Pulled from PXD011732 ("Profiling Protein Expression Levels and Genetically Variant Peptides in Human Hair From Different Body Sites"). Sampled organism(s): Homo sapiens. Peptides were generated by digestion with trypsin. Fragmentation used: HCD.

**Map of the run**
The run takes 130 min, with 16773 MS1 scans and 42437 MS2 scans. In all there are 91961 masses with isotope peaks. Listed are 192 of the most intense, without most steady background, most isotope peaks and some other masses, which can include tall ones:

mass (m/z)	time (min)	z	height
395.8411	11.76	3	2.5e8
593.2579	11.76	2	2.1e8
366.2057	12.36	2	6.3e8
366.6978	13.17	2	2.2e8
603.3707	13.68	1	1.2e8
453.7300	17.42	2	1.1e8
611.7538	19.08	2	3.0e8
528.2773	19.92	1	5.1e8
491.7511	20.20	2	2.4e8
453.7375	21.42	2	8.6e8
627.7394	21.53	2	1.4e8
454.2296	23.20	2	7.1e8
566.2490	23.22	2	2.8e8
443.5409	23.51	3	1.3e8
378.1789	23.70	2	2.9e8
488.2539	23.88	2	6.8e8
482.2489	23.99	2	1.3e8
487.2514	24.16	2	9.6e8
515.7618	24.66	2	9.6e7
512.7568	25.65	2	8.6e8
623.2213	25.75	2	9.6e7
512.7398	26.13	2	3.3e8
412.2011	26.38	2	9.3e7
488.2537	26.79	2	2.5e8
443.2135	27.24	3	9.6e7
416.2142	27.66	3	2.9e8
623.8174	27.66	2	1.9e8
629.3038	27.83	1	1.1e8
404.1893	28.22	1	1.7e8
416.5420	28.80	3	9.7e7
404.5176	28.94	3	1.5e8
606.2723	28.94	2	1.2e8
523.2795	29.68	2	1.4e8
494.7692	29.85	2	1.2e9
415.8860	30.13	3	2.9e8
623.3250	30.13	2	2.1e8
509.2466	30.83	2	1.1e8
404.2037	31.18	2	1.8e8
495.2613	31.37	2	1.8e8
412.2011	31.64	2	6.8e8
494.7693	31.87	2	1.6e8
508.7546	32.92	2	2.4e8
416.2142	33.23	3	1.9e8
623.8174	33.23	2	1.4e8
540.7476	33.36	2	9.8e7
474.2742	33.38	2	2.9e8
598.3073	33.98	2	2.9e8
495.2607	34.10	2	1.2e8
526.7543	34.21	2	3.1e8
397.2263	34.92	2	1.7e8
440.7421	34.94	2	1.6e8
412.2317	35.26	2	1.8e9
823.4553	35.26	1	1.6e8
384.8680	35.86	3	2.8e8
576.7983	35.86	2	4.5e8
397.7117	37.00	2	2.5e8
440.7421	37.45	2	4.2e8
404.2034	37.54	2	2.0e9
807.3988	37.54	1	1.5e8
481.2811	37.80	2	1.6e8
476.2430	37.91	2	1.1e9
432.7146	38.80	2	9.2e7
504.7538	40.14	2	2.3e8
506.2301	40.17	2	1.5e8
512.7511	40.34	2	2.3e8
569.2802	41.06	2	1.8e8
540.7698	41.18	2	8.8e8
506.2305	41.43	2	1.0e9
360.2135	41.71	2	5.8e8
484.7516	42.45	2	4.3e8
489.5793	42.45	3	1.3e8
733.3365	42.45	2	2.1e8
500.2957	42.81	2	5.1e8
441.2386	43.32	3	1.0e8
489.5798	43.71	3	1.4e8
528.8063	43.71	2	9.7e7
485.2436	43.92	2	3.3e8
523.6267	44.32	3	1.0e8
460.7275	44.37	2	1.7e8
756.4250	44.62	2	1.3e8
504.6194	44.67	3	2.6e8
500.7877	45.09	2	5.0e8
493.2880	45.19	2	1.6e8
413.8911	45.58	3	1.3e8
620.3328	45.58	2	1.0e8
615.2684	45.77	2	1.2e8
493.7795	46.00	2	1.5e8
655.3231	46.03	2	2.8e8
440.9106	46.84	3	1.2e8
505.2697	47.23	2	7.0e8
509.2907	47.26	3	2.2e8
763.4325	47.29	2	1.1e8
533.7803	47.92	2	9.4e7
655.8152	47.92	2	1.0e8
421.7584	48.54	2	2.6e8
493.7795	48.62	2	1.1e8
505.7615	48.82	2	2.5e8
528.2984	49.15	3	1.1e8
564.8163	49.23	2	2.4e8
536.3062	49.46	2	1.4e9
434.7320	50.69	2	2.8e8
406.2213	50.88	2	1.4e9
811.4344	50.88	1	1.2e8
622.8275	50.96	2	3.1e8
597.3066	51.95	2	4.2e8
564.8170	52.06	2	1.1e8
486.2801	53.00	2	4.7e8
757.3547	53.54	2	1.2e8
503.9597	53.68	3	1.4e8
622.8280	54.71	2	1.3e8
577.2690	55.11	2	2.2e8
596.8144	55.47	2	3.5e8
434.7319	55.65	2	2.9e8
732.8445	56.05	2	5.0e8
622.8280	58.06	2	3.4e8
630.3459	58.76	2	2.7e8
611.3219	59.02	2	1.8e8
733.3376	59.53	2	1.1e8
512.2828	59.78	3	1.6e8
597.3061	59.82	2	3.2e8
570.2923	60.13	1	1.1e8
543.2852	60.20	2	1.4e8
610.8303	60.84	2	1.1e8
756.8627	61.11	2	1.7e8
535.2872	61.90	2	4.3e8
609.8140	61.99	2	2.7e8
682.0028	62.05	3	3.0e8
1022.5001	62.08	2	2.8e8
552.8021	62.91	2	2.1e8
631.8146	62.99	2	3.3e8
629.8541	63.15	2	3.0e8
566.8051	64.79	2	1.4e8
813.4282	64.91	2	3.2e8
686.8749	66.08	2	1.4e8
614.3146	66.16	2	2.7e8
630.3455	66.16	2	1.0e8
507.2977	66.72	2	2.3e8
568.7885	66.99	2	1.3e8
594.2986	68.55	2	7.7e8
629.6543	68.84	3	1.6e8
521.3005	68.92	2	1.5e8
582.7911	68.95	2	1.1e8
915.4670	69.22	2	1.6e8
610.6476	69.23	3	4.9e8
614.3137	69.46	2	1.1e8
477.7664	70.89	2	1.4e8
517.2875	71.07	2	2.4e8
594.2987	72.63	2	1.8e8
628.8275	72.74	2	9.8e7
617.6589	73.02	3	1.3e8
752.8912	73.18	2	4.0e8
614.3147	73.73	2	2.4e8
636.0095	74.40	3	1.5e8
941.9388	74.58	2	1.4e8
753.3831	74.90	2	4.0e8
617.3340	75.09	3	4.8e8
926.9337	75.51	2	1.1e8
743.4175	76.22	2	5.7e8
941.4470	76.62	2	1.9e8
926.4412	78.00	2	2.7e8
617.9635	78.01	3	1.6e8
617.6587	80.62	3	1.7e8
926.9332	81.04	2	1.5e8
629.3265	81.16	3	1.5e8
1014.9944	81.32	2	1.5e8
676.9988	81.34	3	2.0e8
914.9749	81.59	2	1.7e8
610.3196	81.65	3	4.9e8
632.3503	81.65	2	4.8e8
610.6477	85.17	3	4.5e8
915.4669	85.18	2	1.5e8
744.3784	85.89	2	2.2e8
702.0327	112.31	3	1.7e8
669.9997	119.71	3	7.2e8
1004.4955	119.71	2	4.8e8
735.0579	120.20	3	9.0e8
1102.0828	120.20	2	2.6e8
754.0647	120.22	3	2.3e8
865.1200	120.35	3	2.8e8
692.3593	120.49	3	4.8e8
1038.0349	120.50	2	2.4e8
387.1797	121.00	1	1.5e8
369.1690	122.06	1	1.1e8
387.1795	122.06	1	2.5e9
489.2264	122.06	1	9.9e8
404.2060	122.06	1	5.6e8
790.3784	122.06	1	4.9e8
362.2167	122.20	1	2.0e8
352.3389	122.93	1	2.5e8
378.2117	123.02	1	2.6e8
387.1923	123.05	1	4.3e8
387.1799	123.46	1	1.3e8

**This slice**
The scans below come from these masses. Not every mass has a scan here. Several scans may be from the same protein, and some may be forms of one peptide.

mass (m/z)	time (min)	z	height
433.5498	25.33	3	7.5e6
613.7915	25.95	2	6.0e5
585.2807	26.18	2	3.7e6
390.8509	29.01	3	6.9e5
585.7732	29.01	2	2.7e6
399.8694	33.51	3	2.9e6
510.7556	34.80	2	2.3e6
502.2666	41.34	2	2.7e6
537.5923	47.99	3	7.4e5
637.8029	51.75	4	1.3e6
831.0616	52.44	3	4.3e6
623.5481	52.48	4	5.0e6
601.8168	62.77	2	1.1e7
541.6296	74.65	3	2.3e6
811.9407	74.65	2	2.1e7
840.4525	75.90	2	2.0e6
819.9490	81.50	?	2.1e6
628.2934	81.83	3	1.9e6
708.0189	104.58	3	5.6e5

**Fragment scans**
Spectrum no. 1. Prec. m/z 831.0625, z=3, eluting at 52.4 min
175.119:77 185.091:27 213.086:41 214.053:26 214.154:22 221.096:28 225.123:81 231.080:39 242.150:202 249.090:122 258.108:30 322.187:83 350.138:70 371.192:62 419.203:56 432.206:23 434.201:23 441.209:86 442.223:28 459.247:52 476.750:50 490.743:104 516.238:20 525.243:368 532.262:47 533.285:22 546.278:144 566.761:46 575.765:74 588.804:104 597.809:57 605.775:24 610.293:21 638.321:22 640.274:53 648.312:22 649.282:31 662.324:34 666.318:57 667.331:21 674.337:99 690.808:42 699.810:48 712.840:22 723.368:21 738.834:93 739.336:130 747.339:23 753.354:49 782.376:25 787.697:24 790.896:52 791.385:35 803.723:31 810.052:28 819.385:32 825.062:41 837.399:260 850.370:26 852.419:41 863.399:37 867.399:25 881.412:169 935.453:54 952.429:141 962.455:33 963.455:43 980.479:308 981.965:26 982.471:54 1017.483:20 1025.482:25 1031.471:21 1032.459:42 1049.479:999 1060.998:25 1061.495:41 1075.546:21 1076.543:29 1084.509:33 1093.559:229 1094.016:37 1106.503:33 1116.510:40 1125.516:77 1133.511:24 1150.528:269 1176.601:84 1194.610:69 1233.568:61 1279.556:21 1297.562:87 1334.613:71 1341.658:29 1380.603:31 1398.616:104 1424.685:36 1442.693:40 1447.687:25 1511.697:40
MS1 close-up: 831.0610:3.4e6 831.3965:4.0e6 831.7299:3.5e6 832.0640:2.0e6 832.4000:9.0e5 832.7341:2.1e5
Peptide call: IQEASHSQVLTM[+15.9949]TPDYQSHFR
How sure: 0.99
Marked peaks: {"1049.479": "y(8)", "525.243": "y(8)^2+", "980.479": "b(9)", "1150.528": "y(9)", "837.399": "y(6)", "1093.559": "b(10)", "242.150": "b(2)", "881.412": "b(8)", "546.278": "y(4)", "952.429": "y(7)", "249.090": "TM[+15.9949] internal", "1398.616": "y(11)", "490.743": "b(9)^2+", "588.804": "b(11)-18^2+", "674.337": "y(5)", "1297.562": "y(10)", "441.209": "b(8)^2+", "1176.601": "b(11)-18", "322.187": "y(2)", "225.123": "b(2)-17", "175.119": "y(1)", "1125.516": "y(19)^2+", "575.765": "y(9)^2+", "1334.613": "y(11)-64", "350.138": "TM[+15.9949]T internal", "1194.610": "b(11)", "371.192": "b(3)", "1233.568": "y(10)-64", "597.809": "b(11)^2+", "666.318": "b(6)", "419.203": "y(6)^2+", "982.471": "y(16)^2+ M+1", "640.274": "y(10)-18^2+", "459.247": "y(3)", "753.354": "b(7)", "699.810": "y(11)^2+", "566.761": "y(9)-18^2+", "963.455": "b(9)-17", "1032.459": "y(8)-17", "690.808": "y(11)-18^2+", "1061.495": "y(18)^2+ M+1", "825.062": "parent-18^3+", "213.086": "PD internal", "1511.697": "y(12)", "1442.693": "b(13)", "1116.510": "y(19)-18^2+", "231.080": "TM[+15.9949]-18 internal", "863.399": "b(8)-18", "1424.685": "b(13)-18", "662.324": "b(12)-18^2+", "819.385": "y(6)-18", "649.282": "y(10)^2+", "1380.603": "y(11)-18", "258.108": "QE internal", "1076.543": "b(10)-17", "1341.658": "b(12)", "221.096": "TM[+15.9949]-28 internal", "185.091": "PD-28 internal", "981.965": "y(16)^2+", "1447.687": "y(12)-64", "1060.998": "y(18)^2+", "1025.482": "y(17)^2+", "1133.511": "y(9)-17", "747.339": "y(12)-18^2+", "432.206": "b(8)-18^2+", "648.312": "b(6)-18", "712.840": "b(13)-18^2+", "214.154": "a(2)", "638.321": "a(6)", "1031.471": "y(8)-18", "1075.546": "b(10)-18", "1279.556": "y(10)-18", "516.238": "y(8)-18^2+"}

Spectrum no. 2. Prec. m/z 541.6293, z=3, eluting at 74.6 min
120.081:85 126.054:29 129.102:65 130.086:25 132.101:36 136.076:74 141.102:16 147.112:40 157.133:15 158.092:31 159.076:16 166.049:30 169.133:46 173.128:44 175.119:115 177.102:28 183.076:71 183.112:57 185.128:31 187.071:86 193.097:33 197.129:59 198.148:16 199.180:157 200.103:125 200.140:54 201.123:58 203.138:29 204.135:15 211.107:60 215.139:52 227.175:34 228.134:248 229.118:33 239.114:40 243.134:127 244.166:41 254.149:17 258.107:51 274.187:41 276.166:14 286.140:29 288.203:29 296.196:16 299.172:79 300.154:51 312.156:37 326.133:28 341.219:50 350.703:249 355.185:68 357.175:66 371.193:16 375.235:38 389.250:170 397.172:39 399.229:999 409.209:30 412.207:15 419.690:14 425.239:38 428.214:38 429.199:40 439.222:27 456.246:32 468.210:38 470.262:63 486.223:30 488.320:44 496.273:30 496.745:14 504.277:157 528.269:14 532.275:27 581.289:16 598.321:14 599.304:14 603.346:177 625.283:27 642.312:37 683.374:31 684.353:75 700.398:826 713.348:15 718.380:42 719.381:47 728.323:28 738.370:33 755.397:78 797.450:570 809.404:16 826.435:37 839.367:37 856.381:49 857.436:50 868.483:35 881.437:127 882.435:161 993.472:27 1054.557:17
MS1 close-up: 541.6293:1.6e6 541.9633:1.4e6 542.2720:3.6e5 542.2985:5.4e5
Peptide call: LNIEVDAAPPVDLTR
How sure: 0.99
Marked peaks: {"399.229": "y(7)^2+", "700.398": "y(6)", "797.450": "y(7)", "350.703": "y(6)^2+", "228.134": "b(2)", "603.346": "y(5)", "389.250": "y(3)", "504.277": "y(4)", "243.134": "IE internal", "175.119": "y(1)", "187.071": "DA internal", "755.397": "b(7)", "684.353": "b(6)", "357.175": "NIE internal", "470.262": "b(4)", "211.107": "b(2)-17", "197.129": "PV internal", "201.123": "EV-28 internal", "200.140": "a(2)", "215.139": "LT internal", "258.107": "DAA internal", "341.219": "b(3)", "169.133": "PV-28 internal", "425.239": "PVDL internal", "312.156": "PVD internal", "826.435": "b(8)", "868.483": "y(8)", "738.370": "b(7)-17", "229.118": "EV internal", "456.246": "NIEV internal", "158.092": "y(1)-17", "683.374": "y(6)-17", "409.209": "PPVD internal", "286.140": "VDA internal", "1054.557": "y(10)", "809.404": "b(8)-17", "159.076": "DA-28 internal", "276.166": "y(2)"}

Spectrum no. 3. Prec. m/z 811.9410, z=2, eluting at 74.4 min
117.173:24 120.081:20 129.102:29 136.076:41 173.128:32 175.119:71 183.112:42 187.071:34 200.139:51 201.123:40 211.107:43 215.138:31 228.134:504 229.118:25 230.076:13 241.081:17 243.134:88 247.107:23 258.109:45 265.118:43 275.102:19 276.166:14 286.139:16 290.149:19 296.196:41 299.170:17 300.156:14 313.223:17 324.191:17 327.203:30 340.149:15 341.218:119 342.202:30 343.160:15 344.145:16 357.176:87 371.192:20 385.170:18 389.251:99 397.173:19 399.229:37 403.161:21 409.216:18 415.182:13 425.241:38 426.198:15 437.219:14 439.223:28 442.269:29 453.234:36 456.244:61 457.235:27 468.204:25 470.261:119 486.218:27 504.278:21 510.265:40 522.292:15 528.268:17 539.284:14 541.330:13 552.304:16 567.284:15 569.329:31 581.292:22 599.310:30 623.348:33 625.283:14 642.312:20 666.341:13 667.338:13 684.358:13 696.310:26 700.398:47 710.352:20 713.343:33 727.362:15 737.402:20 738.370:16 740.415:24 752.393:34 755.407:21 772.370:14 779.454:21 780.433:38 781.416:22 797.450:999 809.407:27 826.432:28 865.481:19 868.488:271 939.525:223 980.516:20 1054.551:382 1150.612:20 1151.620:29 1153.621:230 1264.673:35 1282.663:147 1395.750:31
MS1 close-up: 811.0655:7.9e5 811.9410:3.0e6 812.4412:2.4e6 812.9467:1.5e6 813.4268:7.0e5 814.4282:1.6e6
The same neutral mass as scan 2, in a different charge state and at about the same time. Recurring here: scan 2's y(2), y(3), y(4), y(6), y(7), y(7)^2+, y(8) and y(10).
Peptide call: LNIEVDAAPPVDLTR
How sure: 0.99
Marked peaks: {"797.450": "y(7)", "228.134": "b(2)", "1054.551": "y(10)", "868.488": "y(8)", "1153.621": "y(11)", "939.525": "y(9)", "1282.663": "y(12)", "470.261": "b(4)", "341.218": "b(3)", "389.251": "y(3)", "243.134": "IE internal", "357.176": "NIE internal", "175.119": "y(1)", "456.244": "NIEV internal", "200.139": "a(2)", "700.398": "y(6)", "258.109": "DAA internal", "211.107": "b(2)-17", "201.123": "EV-28 internal", "425.241": "PVDL internal", "399.229": "y(7)^2+", "453.234": "b(4)-17", "187.071": "DA internal", "569.329": "b(5)", "215.138": "LT internal", "1395.750": "y(13)", "342.202": "IEV internal", "442.269": "a(4)", "826.432": "b(8)", "809.407": "b(8)-17", "229.118": "EV internal", "504.278": "y(4)", "324.191": "b(3)-17", "313.223": "a(3)", "286.139": "VDA internal", "738.370": "b(7)-17", "344.145": "EVD internal", "552.304": "b(5)-17", "522.292": "PPVDL internal", "276.166": "y(2)", "541.330": "a(5)", "666.341": "b(6)-18", "684.358": "b(6)", "415.182": "EVDA internal"}

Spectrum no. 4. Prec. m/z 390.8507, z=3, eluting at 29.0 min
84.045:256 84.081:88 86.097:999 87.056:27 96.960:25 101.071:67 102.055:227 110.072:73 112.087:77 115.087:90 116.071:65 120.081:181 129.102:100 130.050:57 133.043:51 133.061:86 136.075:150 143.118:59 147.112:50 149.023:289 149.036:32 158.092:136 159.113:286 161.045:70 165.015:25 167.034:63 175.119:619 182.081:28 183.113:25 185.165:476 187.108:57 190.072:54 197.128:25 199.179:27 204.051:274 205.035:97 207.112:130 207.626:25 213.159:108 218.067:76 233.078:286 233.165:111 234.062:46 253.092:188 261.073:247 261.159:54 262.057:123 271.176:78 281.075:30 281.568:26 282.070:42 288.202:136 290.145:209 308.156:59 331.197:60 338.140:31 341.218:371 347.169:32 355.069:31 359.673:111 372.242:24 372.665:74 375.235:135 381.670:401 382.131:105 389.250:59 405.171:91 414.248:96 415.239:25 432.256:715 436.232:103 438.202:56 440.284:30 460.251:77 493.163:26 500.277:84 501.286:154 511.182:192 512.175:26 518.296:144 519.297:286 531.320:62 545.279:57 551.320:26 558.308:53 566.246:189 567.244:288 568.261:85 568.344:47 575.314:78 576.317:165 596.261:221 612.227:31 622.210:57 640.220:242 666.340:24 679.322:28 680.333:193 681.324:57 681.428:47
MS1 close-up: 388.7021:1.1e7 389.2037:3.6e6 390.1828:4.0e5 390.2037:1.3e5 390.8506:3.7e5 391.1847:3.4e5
Peptide call: N[+0.9840]HEEEVGSLR
How sure: 0.99
Marked peaks: {"86.097": "immonium L/I", "432.256": "y(4)", "175.119": "y(1)", "84.045": "immonium E-18", "640.220": "b(5)", "102.055": "immonium E", "511.182": "b(4)", "253.092": "b(2)", "288.202": "y(2)", "158.092": "y(1)-17", "375.235": "y(3)", "382.131": "b(3)", "414.248": "y(4)-18", "271.176": "y(2)-17", "112.087": "immonium R-17", "110.072": "immonium H", "531.320": "y(5)", "622.210": "b(5)-18", "612.227": "a(5)", "493.163": "b(4)-18", "207.626": "y(4)-18^2+"}

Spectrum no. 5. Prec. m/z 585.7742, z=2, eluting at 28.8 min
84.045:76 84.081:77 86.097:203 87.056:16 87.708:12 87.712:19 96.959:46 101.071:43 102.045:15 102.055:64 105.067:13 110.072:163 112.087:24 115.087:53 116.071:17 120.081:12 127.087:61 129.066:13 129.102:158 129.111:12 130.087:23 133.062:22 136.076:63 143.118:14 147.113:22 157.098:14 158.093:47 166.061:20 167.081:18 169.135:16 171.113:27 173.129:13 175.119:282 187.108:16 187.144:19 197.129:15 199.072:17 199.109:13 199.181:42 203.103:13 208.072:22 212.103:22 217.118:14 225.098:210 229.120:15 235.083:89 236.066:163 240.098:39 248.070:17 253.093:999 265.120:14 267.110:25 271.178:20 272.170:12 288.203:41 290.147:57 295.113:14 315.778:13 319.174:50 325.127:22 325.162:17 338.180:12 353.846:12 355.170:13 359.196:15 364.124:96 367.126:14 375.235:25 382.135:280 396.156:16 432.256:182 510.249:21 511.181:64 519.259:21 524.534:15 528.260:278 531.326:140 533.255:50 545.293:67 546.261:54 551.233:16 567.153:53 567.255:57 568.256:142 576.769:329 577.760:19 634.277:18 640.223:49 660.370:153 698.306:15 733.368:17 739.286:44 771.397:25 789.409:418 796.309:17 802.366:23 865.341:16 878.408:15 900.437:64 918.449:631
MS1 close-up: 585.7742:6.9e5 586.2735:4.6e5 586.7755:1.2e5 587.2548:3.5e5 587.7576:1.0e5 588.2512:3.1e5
Same neutral mass as scan 4, at another charge and at about the same time. Recurring here: that scan's b(3), b(4), b(5), y(1), y(2), y(3), y(4) and y(5).
Peptide call: N[+0.9840]HEEEVGSLR
How sure: 0.99
Marked peaks: {"253.093": "b(2)", "918.449": "y(8)", "789.409": "y(7)", "576.769": "parent-18^2+", "175.119": "y(1)", "382.135": "b(3)", "528.260": "y(9)^2+", "225.098": "a(2)", "86.097": "immonium L/I", "432.256": "y(4)", "236.066": "b(2)-17", "110.072": "immonium H", "129.102": "VG-28 internal", "660.370": "y(6)", "531.326": "y(5)", "364.124": "b(3)-18", "235.083": "b(2)-18", "84.045": "immonium E-18", "102.055": "immonium E", "900.437": "y(8)-18", "511.181": "b(4)", "640.223": "b(5)", "158.093": "y(1)-17", "739.286": "b(6)", "288.203": "y(2)", "267.110": "HE internal", "771.397": "y(7)-18", "375.235": "y(3)", "112.087": "immonium R-17", "519.259": "y(9)-18^2+", "271.178": "y(2)-17", "796.309": "b(7)", "229.120": "EV internal", "157.098": "VG internal"}

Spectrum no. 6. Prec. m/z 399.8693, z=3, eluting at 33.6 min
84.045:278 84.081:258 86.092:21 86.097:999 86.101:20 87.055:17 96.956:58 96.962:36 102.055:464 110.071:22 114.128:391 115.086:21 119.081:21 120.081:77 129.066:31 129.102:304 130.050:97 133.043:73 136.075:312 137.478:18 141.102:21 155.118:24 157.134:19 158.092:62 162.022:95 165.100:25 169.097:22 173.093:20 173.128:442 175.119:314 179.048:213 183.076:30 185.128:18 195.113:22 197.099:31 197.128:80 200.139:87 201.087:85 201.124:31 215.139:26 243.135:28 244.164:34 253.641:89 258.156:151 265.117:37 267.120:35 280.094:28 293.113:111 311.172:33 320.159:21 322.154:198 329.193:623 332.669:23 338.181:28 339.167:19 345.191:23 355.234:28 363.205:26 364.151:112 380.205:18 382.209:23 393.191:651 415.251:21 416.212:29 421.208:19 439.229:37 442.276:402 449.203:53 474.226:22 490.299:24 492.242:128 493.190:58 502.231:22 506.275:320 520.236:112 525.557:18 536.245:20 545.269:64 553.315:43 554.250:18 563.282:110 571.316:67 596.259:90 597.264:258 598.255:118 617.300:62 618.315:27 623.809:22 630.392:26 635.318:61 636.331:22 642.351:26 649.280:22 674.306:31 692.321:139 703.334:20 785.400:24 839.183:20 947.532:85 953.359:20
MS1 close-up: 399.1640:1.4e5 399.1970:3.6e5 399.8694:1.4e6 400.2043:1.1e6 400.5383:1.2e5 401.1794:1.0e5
Peptide call: AKYEAELAM[+15.9949]R
How sure: 0.99
Marked peaks: {"86.097": "immonium L/I", "393.191": "y(3)", "329.193": "y(3)-64", "102.055": "immonium E", "442.276": "y(4)-64", "506.275": "y(4)", "175.119": "y(1)", "136.075": "immonium Y", "84.045": "immonium E-18", "84.081": "immonium K-17", "322.154": "y(2)", "258.156": "y(2)-64", "692.321": "b(6)", "492.242": "b(4)", "364.151": "YEA internal", "563.282": "b(5)", "253.641": "y(4)^2+", "200.139": "b(2)", "571.316": "y(5)-64", "545.269": "b(5)-18", "158.092": "y(1)-17", "635.318": "y(5)", "493.190": "YEAE internal", "197.099": "y(3)^2+", "363.205": "b(3)", "165.100": "y(3)-64^2+", "345.191": "b(3)-18", "421.208": "KYE internal"}

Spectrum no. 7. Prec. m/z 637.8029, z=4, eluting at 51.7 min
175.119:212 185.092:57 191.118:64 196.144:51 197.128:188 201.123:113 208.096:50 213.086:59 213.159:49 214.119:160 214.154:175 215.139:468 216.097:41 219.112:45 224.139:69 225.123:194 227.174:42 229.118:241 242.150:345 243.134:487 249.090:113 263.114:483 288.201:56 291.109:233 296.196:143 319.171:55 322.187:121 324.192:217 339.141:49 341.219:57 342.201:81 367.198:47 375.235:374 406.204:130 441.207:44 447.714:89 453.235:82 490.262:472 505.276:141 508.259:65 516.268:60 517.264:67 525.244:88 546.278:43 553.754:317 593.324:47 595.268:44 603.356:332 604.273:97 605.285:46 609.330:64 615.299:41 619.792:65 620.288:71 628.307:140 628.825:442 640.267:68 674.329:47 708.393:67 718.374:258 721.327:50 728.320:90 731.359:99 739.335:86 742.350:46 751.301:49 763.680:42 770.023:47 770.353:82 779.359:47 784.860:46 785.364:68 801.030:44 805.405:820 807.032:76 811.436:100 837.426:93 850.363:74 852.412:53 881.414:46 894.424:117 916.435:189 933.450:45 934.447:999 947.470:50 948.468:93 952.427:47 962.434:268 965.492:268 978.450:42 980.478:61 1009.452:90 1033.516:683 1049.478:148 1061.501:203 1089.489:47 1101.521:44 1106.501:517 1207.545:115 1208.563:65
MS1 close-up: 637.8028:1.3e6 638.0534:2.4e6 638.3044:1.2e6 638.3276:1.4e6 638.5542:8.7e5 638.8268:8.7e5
Against scan 1, this peptide measures about 57.02 Da heavier. Shared peaks include scan 1's b(2), b(8), b(8)^2+, b(9), y(1) and y(2). Shifted by that mass, divided by the ion's charge: that scan's y(3) to 516.268, y(5) to 731.359, y(6) to 894.424, y(6)^2+ to 447.714, y(7) to 1009.452.
Peptide call: IQEASHSQVLTM[+15.9949]TPDYQSH[+57.0215]FR
How sure: 0.70
Marked peaks: {"1106.501": "y(8)", "242.150": "b(2)", "553.754": "y(8)^2+", "175.119": "y(1)", "225.123": "b(2)-17", "214.154": "a(2)", "322.187": "y(2)", "894.424": "y(6)", "1207.545": "y(9)", "731.359": "y(5)", "604.273": "y(9)^2+", "728.320": "y(11)^2+", "1009.452": "y(7)", "447.714": "y(6)^2+", "224.139": "b(2)-18", "785.364": "y(12)^2+ M+1", "980.478": "b(9)", "516.268": "y(3)", "341.219": "QVL internal", "881.414": "b(8)", "784.860": "y(12)^2+", "441.207": "b(8)^2+", "595.268": "y(9)-18^2+"}

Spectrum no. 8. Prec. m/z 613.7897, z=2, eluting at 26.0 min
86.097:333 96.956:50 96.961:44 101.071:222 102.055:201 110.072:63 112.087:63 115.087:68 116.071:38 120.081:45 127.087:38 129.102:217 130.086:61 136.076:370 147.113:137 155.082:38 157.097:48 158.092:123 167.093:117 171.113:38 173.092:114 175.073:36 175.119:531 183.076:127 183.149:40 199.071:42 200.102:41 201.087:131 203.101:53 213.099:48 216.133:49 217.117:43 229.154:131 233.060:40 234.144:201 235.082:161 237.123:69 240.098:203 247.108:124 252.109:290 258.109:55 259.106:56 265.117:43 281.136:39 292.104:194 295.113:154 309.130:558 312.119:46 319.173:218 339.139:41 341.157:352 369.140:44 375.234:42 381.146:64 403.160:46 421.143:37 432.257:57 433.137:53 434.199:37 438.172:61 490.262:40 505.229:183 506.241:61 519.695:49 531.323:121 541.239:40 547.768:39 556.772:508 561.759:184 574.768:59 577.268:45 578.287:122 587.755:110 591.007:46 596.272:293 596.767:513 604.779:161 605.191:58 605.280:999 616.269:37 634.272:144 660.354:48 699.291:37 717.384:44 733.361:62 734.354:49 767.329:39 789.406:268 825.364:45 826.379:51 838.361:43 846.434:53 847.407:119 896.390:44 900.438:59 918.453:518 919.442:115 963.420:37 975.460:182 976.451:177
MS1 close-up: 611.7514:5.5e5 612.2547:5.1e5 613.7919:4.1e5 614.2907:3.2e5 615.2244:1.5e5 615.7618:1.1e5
Against scan 5, the neutral mass is about 56.03 Da heavier. The peaks in common include scan 5's y(1), y(3), y(4), y(5), y(7) and y(8). Moved by the same mass: scan 5's b(2) to 309.130, b(3) to 438.172.
Peptide call: NH[+57.0215]EEEVGSLR
How sure: 0.75
Marked peaks: {"605.280": "parent-17^2+", "309.130": "b(2)", "175.119": "y(1)", "918.453": "y(8)", "556.772": "y(9)^2+", "86.097": "immonium L/I", "789.406": "y(7)", "102.055": "immonium E", "292.104": "b(2)-17", "604.779": "parent-18^2+", "158.092": "y(1)-17", "531.323": "y(5)", "110.072": "immonium H", "112.087": "immonium R-17", "438.172": "b(3)", "900.438": "y(8)-18", "432.257": "y(4)", "375.234": "y(3)", "547.768": "y(9)-18^2+", "281.136": "a(2)", "421.143": "b(3)-17"}

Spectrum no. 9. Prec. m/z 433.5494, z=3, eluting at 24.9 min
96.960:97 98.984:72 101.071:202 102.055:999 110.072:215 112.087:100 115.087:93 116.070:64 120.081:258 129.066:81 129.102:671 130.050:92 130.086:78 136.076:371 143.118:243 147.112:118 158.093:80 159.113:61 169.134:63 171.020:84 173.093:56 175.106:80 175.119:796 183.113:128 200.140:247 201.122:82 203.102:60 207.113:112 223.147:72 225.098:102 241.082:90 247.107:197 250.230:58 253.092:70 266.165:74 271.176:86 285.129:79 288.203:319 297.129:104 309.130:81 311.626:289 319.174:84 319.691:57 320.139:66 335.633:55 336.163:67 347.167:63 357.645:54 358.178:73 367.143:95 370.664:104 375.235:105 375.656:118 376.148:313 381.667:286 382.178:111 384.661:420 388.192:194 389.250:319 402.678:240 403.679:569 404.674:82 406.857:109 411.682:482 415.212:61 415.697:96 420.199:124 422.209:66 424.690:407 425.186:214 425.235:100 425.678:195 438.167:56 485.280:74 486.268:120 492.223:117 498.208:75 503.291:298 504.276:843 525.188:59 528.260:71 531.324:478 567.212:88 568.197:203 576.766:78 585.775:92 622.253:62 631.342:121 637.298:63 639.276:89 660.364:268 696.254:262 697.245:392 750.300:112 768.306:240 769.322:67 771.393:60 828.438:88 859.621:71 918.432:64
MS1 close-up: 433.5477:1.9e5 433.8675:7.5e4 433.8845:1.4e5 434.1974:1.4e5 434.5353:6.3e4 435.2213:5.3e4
Against scan 5, this peptide measures about 128.09 Da heavier. The peaks in common include scan 5's y(1), y(2), y(3), y(5), y(6) and y(9)^2+. Shifted by that mass: scan 5's b(4) to 639.276 (b(5) here), b(5) to 768.306 (b(6) here).
Peptide call: KN[+0.9840]HEEEVGSLR
How sure: 0.99
Marked peaks: {"102.055": "immonium E", "175.119": "y(1)", "531.324": "y(5)", "384.661": "b(6)^2+", "288.203": "y(2)", "376.148": "b(6)-17^2+", "311.626": "b(5)-17^2+", "660.364": "y(6)", "768.306": "b(6)", "110.072": "immonium H", "425.186": "b(7)-18^2+", "247.107": "b(4)-17^2+", "425.678": "b(7)-17^2+", "375.656": "b(6)-18^2+", "492.223": "b(4)-18", "750.300": "b(6)-18", "375.235": "y(3)", "112.087": "immonium R-17", "585.775": "y(10)^2+", "639.276": "b(5)", "271.176": "y(2)-17", "158.093": "y(1)-17", "576.766": "y(10)-18^2+", "266.165": "y(5)^2+", "528.260": "y(9)^2+", "320.139": "b(5)^2+", "622.253": "b(5)-17", "771.393": "y(7)-18"}

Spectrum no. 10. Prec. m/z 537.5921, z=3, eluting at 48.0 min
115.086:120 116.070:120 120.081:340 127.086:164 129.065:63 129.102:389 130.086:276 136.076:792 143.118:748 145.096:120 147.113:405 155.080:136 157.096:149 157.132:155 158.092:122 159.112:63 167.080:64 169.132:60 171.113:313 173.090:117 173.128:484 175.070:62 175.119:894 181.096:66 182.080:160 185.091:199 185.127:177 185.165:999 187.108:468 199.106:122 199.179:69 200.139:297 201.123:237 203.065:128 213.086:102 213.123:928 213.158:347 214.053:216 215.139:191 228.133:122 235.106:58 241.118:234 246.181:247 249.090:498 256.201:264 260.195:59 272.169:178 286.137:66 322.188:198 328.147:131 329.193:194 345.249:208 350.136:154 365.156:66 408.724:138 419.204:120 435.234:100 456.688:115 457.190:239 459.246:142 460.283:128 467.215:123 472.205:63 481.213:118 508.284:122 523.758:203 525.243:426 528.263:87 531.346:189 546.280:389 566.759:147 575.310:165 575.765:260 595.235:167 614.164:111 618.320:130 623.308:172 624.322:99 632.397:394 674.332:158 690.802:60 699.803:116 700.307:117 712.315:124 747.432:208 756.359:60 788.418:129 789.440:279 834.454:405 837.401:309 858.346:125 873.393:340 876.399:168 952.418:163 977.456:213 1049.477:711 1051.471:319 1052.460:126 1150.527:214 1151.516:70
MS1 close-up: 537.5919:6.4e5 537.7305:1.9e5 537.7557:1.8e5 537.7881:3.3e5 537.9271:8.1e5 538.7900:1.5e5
Compared with scan 1, this peptide measures about 880.41 Da lighter. Shared peaks include that scan's y(6), y(6)^2+, y(7), y(8), y(8)^2+, y(9), y(9)^2+ and y(11)^2+.
Peptide call: VLTM[+15.9949]TPDYQSHFR
How sure: 0.99
Marked peaks: {"185.165": "a(2)", "175.119": "y(1)", "136.076": "immonium Y", "1049.477": "y(8)", "525.243": "y(8)^2+", "546.280": "y(4)", "213.158": "b(2)", "120.081": "immonium F", "837.401": "y(6)", "575.765": "y(9)^2+", "1150.527": "y(9)", "322.188": "y(2)", "952.418": "y(7)", "674.332": "y(5)", "350.136": "TM[+15.9949]T internal", "566.759": "y(9)-18^2+", "459.246": "y(3)", "158.092": "y(1)-17", "419.204": "y(6)^2+", "700.307": "y(11)^2+ M+1", "699.803": "y(11)^2+", "528.263": "y(4)-18", "756.359": "y(12)^2+", "690.802": "y(11)-18^2+"}

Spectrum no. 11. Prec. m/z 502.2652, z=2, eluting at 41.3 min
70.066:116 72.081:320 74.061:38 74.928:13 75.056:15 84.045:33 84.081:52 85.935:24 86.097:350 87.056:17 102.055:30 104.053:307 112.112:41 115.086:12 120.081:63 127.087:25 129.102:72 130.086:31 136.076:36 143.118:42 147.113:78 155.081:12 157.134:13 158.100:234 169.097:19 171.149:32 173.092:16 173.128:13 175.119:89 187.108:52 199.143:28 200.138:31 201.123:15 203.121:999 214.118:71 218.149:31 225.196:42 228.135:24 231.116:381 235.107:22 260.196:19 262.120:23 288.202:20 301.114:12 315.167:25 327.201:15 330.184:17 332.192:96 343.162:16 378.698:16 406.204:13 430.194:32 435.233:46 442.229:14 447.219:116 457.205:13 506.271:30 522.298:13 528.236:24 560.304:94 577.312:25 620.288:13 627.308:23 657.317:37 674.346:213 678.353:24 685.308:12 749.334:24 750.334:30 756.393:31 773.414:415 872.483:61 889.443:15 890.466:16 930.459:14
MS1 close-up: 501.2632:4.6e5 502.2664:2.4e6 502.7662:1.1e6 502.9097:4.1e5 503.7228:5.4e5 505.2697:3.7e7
Peptide call: MVVNIDNAK
How sure: 0.99
Marked peaks: {"203.121": "a(2)", "773.414": "y(7)", "231.116": "b(2)", "86.097": "immonium L/I", "72.081": "immonium V", "104.053": "immonium M", "674.346": "y(6)", "447.219": "y(4)", "332.192": "y(3)", "560.304": "y(5)", "147.113": "y(1)", "129.102": "y(1)-18", "214.118": "VN internal", "872.483": "y(8)", "84.081": "immonium K-17", "657.317": "y(6)-17", "171.149": "VV-28 internal", "430.194": "y(4)-17", "218.149": "y(2)", "756.393": "y(7)-17", "130.086": "y(1)-17", "200.138": "y(2)-18", "199.143": "VV internal", "315.167": "y(3)-17", "228.135": "NI internal", "87.056": "immonium N", "330.184": "b(3)", "378.698": "y(7)-17^2+", "343.162": "NID internal", "327.201": "VNI internal", "201.123": "y(2)-17", "442.229": "VNID internal", "457.205": "NIDN internal", "301.114": "DNA internal"}

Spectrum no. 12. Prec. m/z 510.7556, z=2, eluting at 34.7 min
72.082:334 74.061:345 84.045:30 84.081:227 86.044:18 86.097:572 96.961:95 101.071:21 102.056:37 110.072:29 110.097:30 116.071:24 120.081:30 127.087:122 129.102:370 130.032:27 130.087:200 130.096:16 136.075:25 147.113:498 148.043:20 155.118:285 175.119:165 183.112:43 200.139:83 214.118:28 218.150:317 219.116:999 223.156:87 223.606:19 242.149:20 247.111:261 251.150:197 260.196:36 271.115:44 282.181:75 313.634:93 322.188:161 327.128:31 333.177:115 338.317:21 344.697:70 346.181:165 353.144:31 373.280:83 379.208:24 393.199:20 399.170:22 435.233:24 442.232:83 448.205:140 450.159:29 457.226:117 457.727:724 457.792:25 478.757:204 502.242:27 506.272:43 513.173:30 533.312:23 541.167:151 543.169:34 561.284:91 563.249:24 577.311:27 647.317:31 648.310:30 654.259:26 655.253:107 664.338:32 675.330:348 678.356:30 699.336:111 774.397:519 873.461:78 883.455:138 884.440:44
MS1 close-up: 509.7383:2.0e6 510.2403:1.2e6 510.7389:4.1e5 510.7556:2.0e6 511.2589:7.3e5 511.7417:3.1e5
Peptide call: M[+15.9949]VVNIDN[+0.9840]AK
How sure: 0.99
Marked peaks: {"219.116": "a(2)", "86.097": "immonium L/I", "774.397": "y(7)", "147.113": "y(1)", "129.102": "y(1)-18", "675.330": "y(6)", "72.082": "immonium V", "218.150": "y(2)", "247.111": "b(2)", "84.081": "immonium K-17", "478.757": "parent-64^2+", "130.087": "y(1)-17", "346.181": "b(3)", "448.205": "y(4)", "333.177": "y(3)", "561.284": "y(5)", "200.139": "y(2)-18", "442.232": "VNID internal", "873.461": "y(8)", "282.181": "b(3)-64", "183.112": "b(2)-64", "214.118": "VN internal", "502.242": "parent-17^2+"}

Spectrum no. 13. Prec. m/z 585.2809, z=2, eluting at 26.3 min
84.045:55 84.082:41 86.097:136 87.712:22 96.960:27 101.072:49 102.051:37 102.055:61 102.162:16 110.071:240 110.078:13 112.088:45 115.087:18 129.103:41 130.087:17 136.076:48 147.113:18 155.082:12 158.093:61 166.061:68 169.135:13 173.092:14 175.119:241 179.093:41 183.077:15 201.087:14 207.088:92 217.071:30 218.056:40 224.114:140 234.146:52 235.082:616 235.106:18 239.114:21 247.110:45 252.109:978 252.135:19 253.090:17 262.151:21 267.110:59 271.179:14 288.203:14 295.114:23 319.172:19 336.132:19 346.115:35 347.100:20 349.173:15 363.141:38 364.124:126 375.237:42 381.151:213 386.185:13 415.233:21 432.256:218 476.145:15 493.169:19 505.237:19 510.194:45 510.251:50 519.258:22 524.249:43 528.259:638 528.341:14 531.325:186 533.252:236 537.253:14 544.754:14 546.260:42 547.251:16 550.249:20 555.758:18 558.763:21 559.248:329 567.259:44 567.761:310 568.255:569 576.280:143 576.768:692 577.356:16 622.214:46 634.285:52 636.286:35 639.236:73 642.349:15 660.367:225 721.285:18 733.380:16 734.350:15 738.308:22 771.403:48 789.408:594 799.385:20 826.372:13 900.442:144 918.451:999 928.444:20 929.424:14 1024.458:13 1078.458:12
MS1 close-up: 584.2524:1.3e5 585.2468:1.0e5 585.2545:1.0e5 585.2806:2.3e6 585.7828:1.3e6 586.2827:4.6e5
Relative to scan 4, the neutral mass is about 0.98 Da lighter. Shared peaks include scan 4's y(1), y(2), y(3), y(4) and y(5). Moved by the same mass: that scan's b(2) to 252.109, b(3) to 381.151, b(4) to 510.194, b(5) to 639.236.
Peptide call: NHEEEVGSLR
How sure: 0.99
Marked peaks: {"918.451": "y(8)", "252.109": "b(2)", "576.768": "parent-17^2+", "528.259": "y(9)^2+", "235.082": "b(2)-17", "789.408": "y(7)", "175.119": "y(1)", "110.071": "immonium H", "660.367": "y(6)", "432.256": "y(4)", "381.151": "b(3)", "531.325": "y(5)", "900.442": "y(8)-18", "576.280": "parent-18^2+", "224.114": "a(2)", "86.097": "immonium L/I", "364.124": "b(3)-17", "639.236": "b(5)", "102.055": "immonium E", "158.093": "y(1)-17", "267.110": "HE internal", "84.045": "immonium E-18", "771.403": "y(7)-18", "622.214": "b(5)-17", "112.088": "immonium R-17", "510.194": "b(4)", "375.237": "y(3)", "363.141": "b(3)-18", "738.308": "b(6)", "519.258": "y(9)-18^2+", "239.114": "HE-28 internal", "415.233": "y(4)-17", "493.169": "b(4)-17", "271.179": "y(2)-17", "288.203": "y(2)"}

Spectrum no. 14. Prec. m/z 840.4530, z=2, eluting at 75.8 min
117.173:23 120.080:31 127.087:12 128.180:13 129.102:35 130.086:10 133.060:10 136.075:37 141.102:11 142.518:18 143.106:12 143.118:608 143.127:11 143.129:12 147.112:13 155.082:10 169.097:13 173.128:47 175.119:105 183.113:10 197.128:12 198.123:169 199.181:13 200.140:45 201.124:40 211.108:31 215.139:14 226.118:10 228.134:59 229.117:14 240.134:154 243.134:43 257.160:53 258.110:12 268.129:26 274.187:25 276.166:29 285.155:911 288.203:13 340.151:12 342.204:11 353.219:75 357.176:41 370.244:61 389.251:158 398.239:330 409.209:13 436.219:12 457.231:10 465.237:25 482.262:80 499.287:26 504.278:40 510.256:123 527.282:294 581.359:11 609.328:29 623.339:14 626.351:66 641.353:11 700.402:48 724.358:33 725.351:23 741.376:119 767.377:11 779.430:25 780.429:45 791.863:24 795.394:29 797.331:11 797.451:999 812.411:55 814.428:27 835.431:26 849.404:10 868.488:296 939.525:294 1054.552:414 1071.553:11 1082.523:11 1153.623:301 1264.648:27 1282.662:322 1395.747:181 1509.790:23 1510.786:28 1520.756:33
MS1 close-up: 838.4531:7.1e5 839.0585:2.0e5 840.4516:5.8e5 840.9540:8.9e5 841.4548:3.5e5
Compared with scan 3, the neutral mass is about 57.02 Da heavier. The peaks in common include that scan's y(6), y(7), y(8), y(9), y(10), y(11), y(12) and y(13). Moved by the same mass: scan 3's b(2) to 285.155, b(3) to 398.239, b(4) to 527.282, b(5) to 626.351, b(6) to 741.376.
Peptide call: [+57.0215]-LNIEVDAAPPVDLTR
How sure: 0.75
Marked peaks: {"797.451": "y(7)", "285.155": "b(2)", "143.118": "a(1)", "1054.552": "y(10)", "398.239": "b(3)", "1282.662": "y(12)", "1153.623": "y(11)", "868.488": "y(8)", "939.525": "y(9)", "527.282": "b(4)", "1395.747": "y(13)", "389.251": "y(3)", "240.134": "AAP internal", "510.256": "b(4)-17", "741.376": "b(6)", "175.119": "y(1)", "626.351": "b(5)", "370.244": "a(3)", "228.134": "NI internal", "812.411": "b(7)", "257.160": "a(2)", "700.402": "y(6)", "200.140": "NI-28 internal", "780.429": "y(7)-17", "243.134": "IE internal", "357.176": "NIE internal", "201.124": "EV-28 internal", "504.278": "y(4)", "211.108": "EV-18 internal", "276.166": "y(2)", "795.394": "b(7)-17", "609.328": "b(5)-17", "1510.786": "y(14) M+1", "1264.648": "y(12)-18", "268.129": "b(2)-17", "499.287": "a(4)", "1509.790": "y(14)", "229.117": "EV internal", "215.139": "LT internal", "623.339": "PPVDLT internal", "409.209": "PPVD internal", "169.097": "AP internal", "258.110": "DAA internal", "197.128": "PV internal", "342.204": "IEV internal", "141.102": "AP-28 internal", "457.231": "IEVD internal"}

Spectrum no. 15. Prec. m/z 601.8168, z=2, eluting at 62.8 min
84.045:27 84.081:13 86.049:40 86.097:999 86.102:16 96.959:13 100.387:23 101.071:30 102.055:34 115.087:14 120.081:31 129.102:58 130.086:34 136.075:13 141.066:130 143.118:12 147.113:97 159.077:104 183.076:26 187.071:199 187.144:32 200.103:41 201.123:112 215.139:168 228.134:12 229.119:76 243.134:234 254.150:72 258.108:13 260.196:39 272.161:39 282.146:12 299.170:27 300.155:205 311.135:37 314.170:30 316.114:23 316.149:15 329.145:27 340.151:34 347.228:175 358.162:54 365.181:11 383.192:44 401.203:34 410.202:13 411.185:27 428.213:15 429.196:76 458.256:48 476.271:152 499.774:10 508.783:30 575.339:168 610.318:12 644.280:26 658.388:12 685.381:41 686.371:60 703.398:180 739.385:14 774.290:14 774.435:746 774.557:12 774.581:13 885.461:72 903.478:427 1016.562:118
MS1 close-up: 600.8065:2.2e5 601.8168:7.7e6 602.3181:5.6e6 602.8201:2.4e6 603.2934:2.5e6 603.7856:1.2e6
Peptide call: ADLEAQVESLK
How sure: 0.99
Marked peaks: {"86.097": "immonium L/I", "774.435": "y(7)", "903.478": "y(8)", "243.134": "LE internal", "300.155": "b(3)", "187.071": "b(2)", "703.398": "y(6)", "347.228": "y(3)", "215.139": "LE-28 internal", "575.339": "y(5)", "476.271": "y(4)", "1016.562": "y(9)", "201.123": "SL internal", "159.077": "a(2)", "147.113": "y(1)", "429.196": "b(4)", "229.119": "DL internal", "885.461": "y(8)-18", "686.371": "y(6)-17", "129.102": "y(1)-18", "358.162": "DLE internal", "458.256": "y(4)-18", "685.381": "y(6)-18", "200.103": "AQ internal", "260.196": "y(2)", "272.161": "a(3)", "311.135": "EAQ-18 internal", "401.203": "a(4)", "340.151": "DLE-18 internal", "130.086": "y(1)-17", "102.055": "immonium E", "314.170": "LEA internal", "508.783": "y(9)^2+", "101.071": "immonium Q", "329.145": "EAQ internal", "411.185": "b(4)-18", "299.170": "AQV internal", "84.045": "immonium E-18", "428.213": "EAQV internal", "316.149": "VES internal", "84.081": "immonium K-17", "282.146": "b(3)-18", "228.134": "QV internal", "499.774": "y(9)-18^2+"}

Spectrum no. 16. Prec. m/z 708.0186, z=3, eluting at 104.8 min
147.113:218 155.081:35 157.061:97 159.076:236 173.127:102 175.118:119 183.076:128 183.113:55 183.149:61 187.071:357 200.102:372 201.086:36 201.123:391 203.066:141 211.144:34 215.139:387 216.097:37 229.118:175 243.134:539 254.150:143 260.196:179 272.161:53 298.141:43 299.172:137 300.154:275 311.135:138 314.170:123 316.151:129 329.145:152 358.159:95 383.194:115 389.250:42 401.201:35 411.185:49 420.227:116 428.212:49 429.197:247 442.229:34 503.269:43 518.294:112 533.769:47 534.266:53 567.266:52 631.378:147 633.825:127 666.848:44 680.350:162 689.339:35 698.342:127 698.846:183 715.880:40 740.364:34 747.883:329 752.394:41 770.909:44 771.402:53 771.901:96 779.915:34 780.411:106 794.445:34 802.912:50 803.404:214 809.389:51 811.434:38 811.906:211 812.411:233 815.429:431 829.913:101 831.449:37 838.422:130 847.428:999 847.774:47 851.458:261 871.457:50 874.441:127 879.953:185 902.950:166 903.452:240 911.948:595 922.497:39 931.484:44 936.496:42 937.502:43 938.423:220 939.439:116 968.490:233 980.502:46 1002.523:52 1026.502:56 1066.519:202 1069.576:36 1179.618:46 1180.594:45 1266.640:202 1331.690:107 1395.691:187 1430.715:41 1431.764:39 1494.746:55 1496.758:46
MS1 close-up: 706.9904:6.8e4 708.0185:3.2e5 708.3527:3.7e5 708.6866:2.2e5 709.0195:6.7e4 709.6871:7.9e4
Against scan 15, the neutral mass is about 919.41 Da heavier. Recurring here: that scan's b(2), b(3), b(4), y(1) and y(2). Shifted by that mass, divided by the ion's charge: that scan's y(3) to 1266.640 (y(10) here), y(4) to 1395.691 (y(11) here), y(5) to 1494.746 (y(12) here), y(9)^2+ to 968.490 (y(16)^2+ here).
Peptide call: ADLEAQVESLKEELM[+15.9949]C[+57.0215]LK
How sure: 0.99
Marked peaks: {"847.428": "y(14)^2+", "911.948": "y(15)^2+", "243.134": "LE internal", "815.429": "y(14)-64^2+", "201.123": "SL internal", "215.139": "LE-28 internal", "200.102": "AQ internal", "187.071": "b(2)", "747.883": "y(12)^2+", "300.154": "b(3)", "429.197": "b(4)", "903.452": "y(15)-17^2+", "159.076": "a(2)", "812.411": "y(13)^2+ M+1", "968.490": "y(16)^2+", "938.423": "y(7)", "147.113": "y(1)", "803.404": "y(13)-17^2+", "811.906": "y(13)^2+", "1266.640": "y(10)", "1066.519": "y(8)", "1395.691": "y(11)", "879.953": "y(15)-64^2+", "698.846": "y(11)^2+ M+1", "260.196": "y(2)", "229.118": "DL internal", "902.950": "y(15)-18^2+", "680.350": "y(5)", "329.145": "EAQ internal", "311.135": "EAQ-18 internal", "299.172": "AQV internal", "838.422": "y(14)-18^2+", "316.151": "VES internal", "183.076": "EA-18 internal", "633.825": "y(10)^2+", "698.342": "y(11)^2+", "314.170": "LEA internal", "420.227": "y(3)", "1331.690": "y(11)-64", "173.127": "SL-28 internal", "358.159": "DLE internal", "183.113": "SL-18 internal", "1494.746": "y(12)", "272.161": "a(3)", "534.266": "y(8)^2+ M+1", "567.266": "y(4)", "1002.523": "y(8)-64", "809.389": "y(6)", "802.912": "y(13)-18^2+", "428.212": "EAQV internal", "411.185": "b(4)-18", "533.769": "y(8)^2+", "1179.618": "y(9)", "298.141": "VES-18 internal", "936.496": "y(16)-64^2+", "715.880": "y(12)-64^2+", "201.086": "EA internal", "689.339": "y(11)-18^2+", "401.201": "a(4)", "442.229": "LEAQ internal", "779.915": "y(13)-64^2+"}

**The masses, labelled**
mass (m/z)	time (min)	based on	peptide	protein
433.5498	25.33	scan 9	KN[+0.9840]HEEEVGSLR	KRT32 (or a close relative)
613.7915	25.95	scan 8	NH[+57.0215]EEEVGSLR (uncertain)	KRT32 (or a close relative), if the peptide is right
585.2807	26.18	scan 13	NHEEEVGSLR	KRT32 (or a close relative)
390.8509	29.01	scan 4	N[+0.9840]HEEEVGSLR	KRT32 (or a close relative)
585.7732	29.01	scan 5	N[+0.9840]HEEEVGSLR	KRT32 (or a close relative)
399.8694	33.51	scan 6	AKYEAELAM[+15.9949]R	KRT32 (or a close relative)
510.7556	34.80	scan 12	M[+15.9949]VVNIDN[+0.9840]AK	KRT32 (or a close relative)
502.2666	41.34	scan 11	MVVNIDNAK	KRT32 (or a close relative)
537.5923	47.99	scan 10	VLTM[+15.9949]TPDYQSHFR	KRT32 (or a close relative)
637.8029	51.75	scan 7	IQEASHSQVLTM[+15.9949]TPDYQSH[+57.0215]FR (uncertain)	KRT32 (or a close relative), if the peptide is right
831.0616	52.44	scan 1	IQEASHSQVLTM[+15.9949]TPDYQSHFR	KRT32 (or a close relative)
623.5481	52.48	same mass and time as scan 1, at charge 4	IQEASHSQVLTM[+15.9949]TPDYQSHFR	KRT32 (or a close relative)
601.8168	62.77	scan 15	ADLEAQVESLK	KRT32 (or a close relative)
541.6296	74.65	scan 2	LNIEVDAAPPVDLTR	KRT32 (or a close relative)
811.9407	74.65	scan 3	LNIEVDAAPPVDLTR	KRT32 (or a close relative)
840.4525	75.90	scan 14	[+57.0215]-LNIEVDAAPPVDLTR (uncertain)	KRT32 (or a close relative), if the peptide is right
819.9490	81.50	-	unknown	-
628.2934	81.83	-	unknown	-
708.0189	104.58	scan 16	ADLEAQVESLKEELM[+15.9949]C[+57.0215]LK	KRT32 (or a close relative)

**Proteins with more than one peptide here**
- Scans 1, 2, 3, 4, 5, 6, 9, 10, 11, 12, 13, 15 and 16: 9 peptides of Keratin, type I cuticular Ha2 (KRT32, Q14532). These scans cover residues 128-148, 167-175, 183-192, 214-242 and 249-263 of its 448 residues. 2 of the peptides could also come from a close relative. Scans 7, 8 and 14 may belong here too.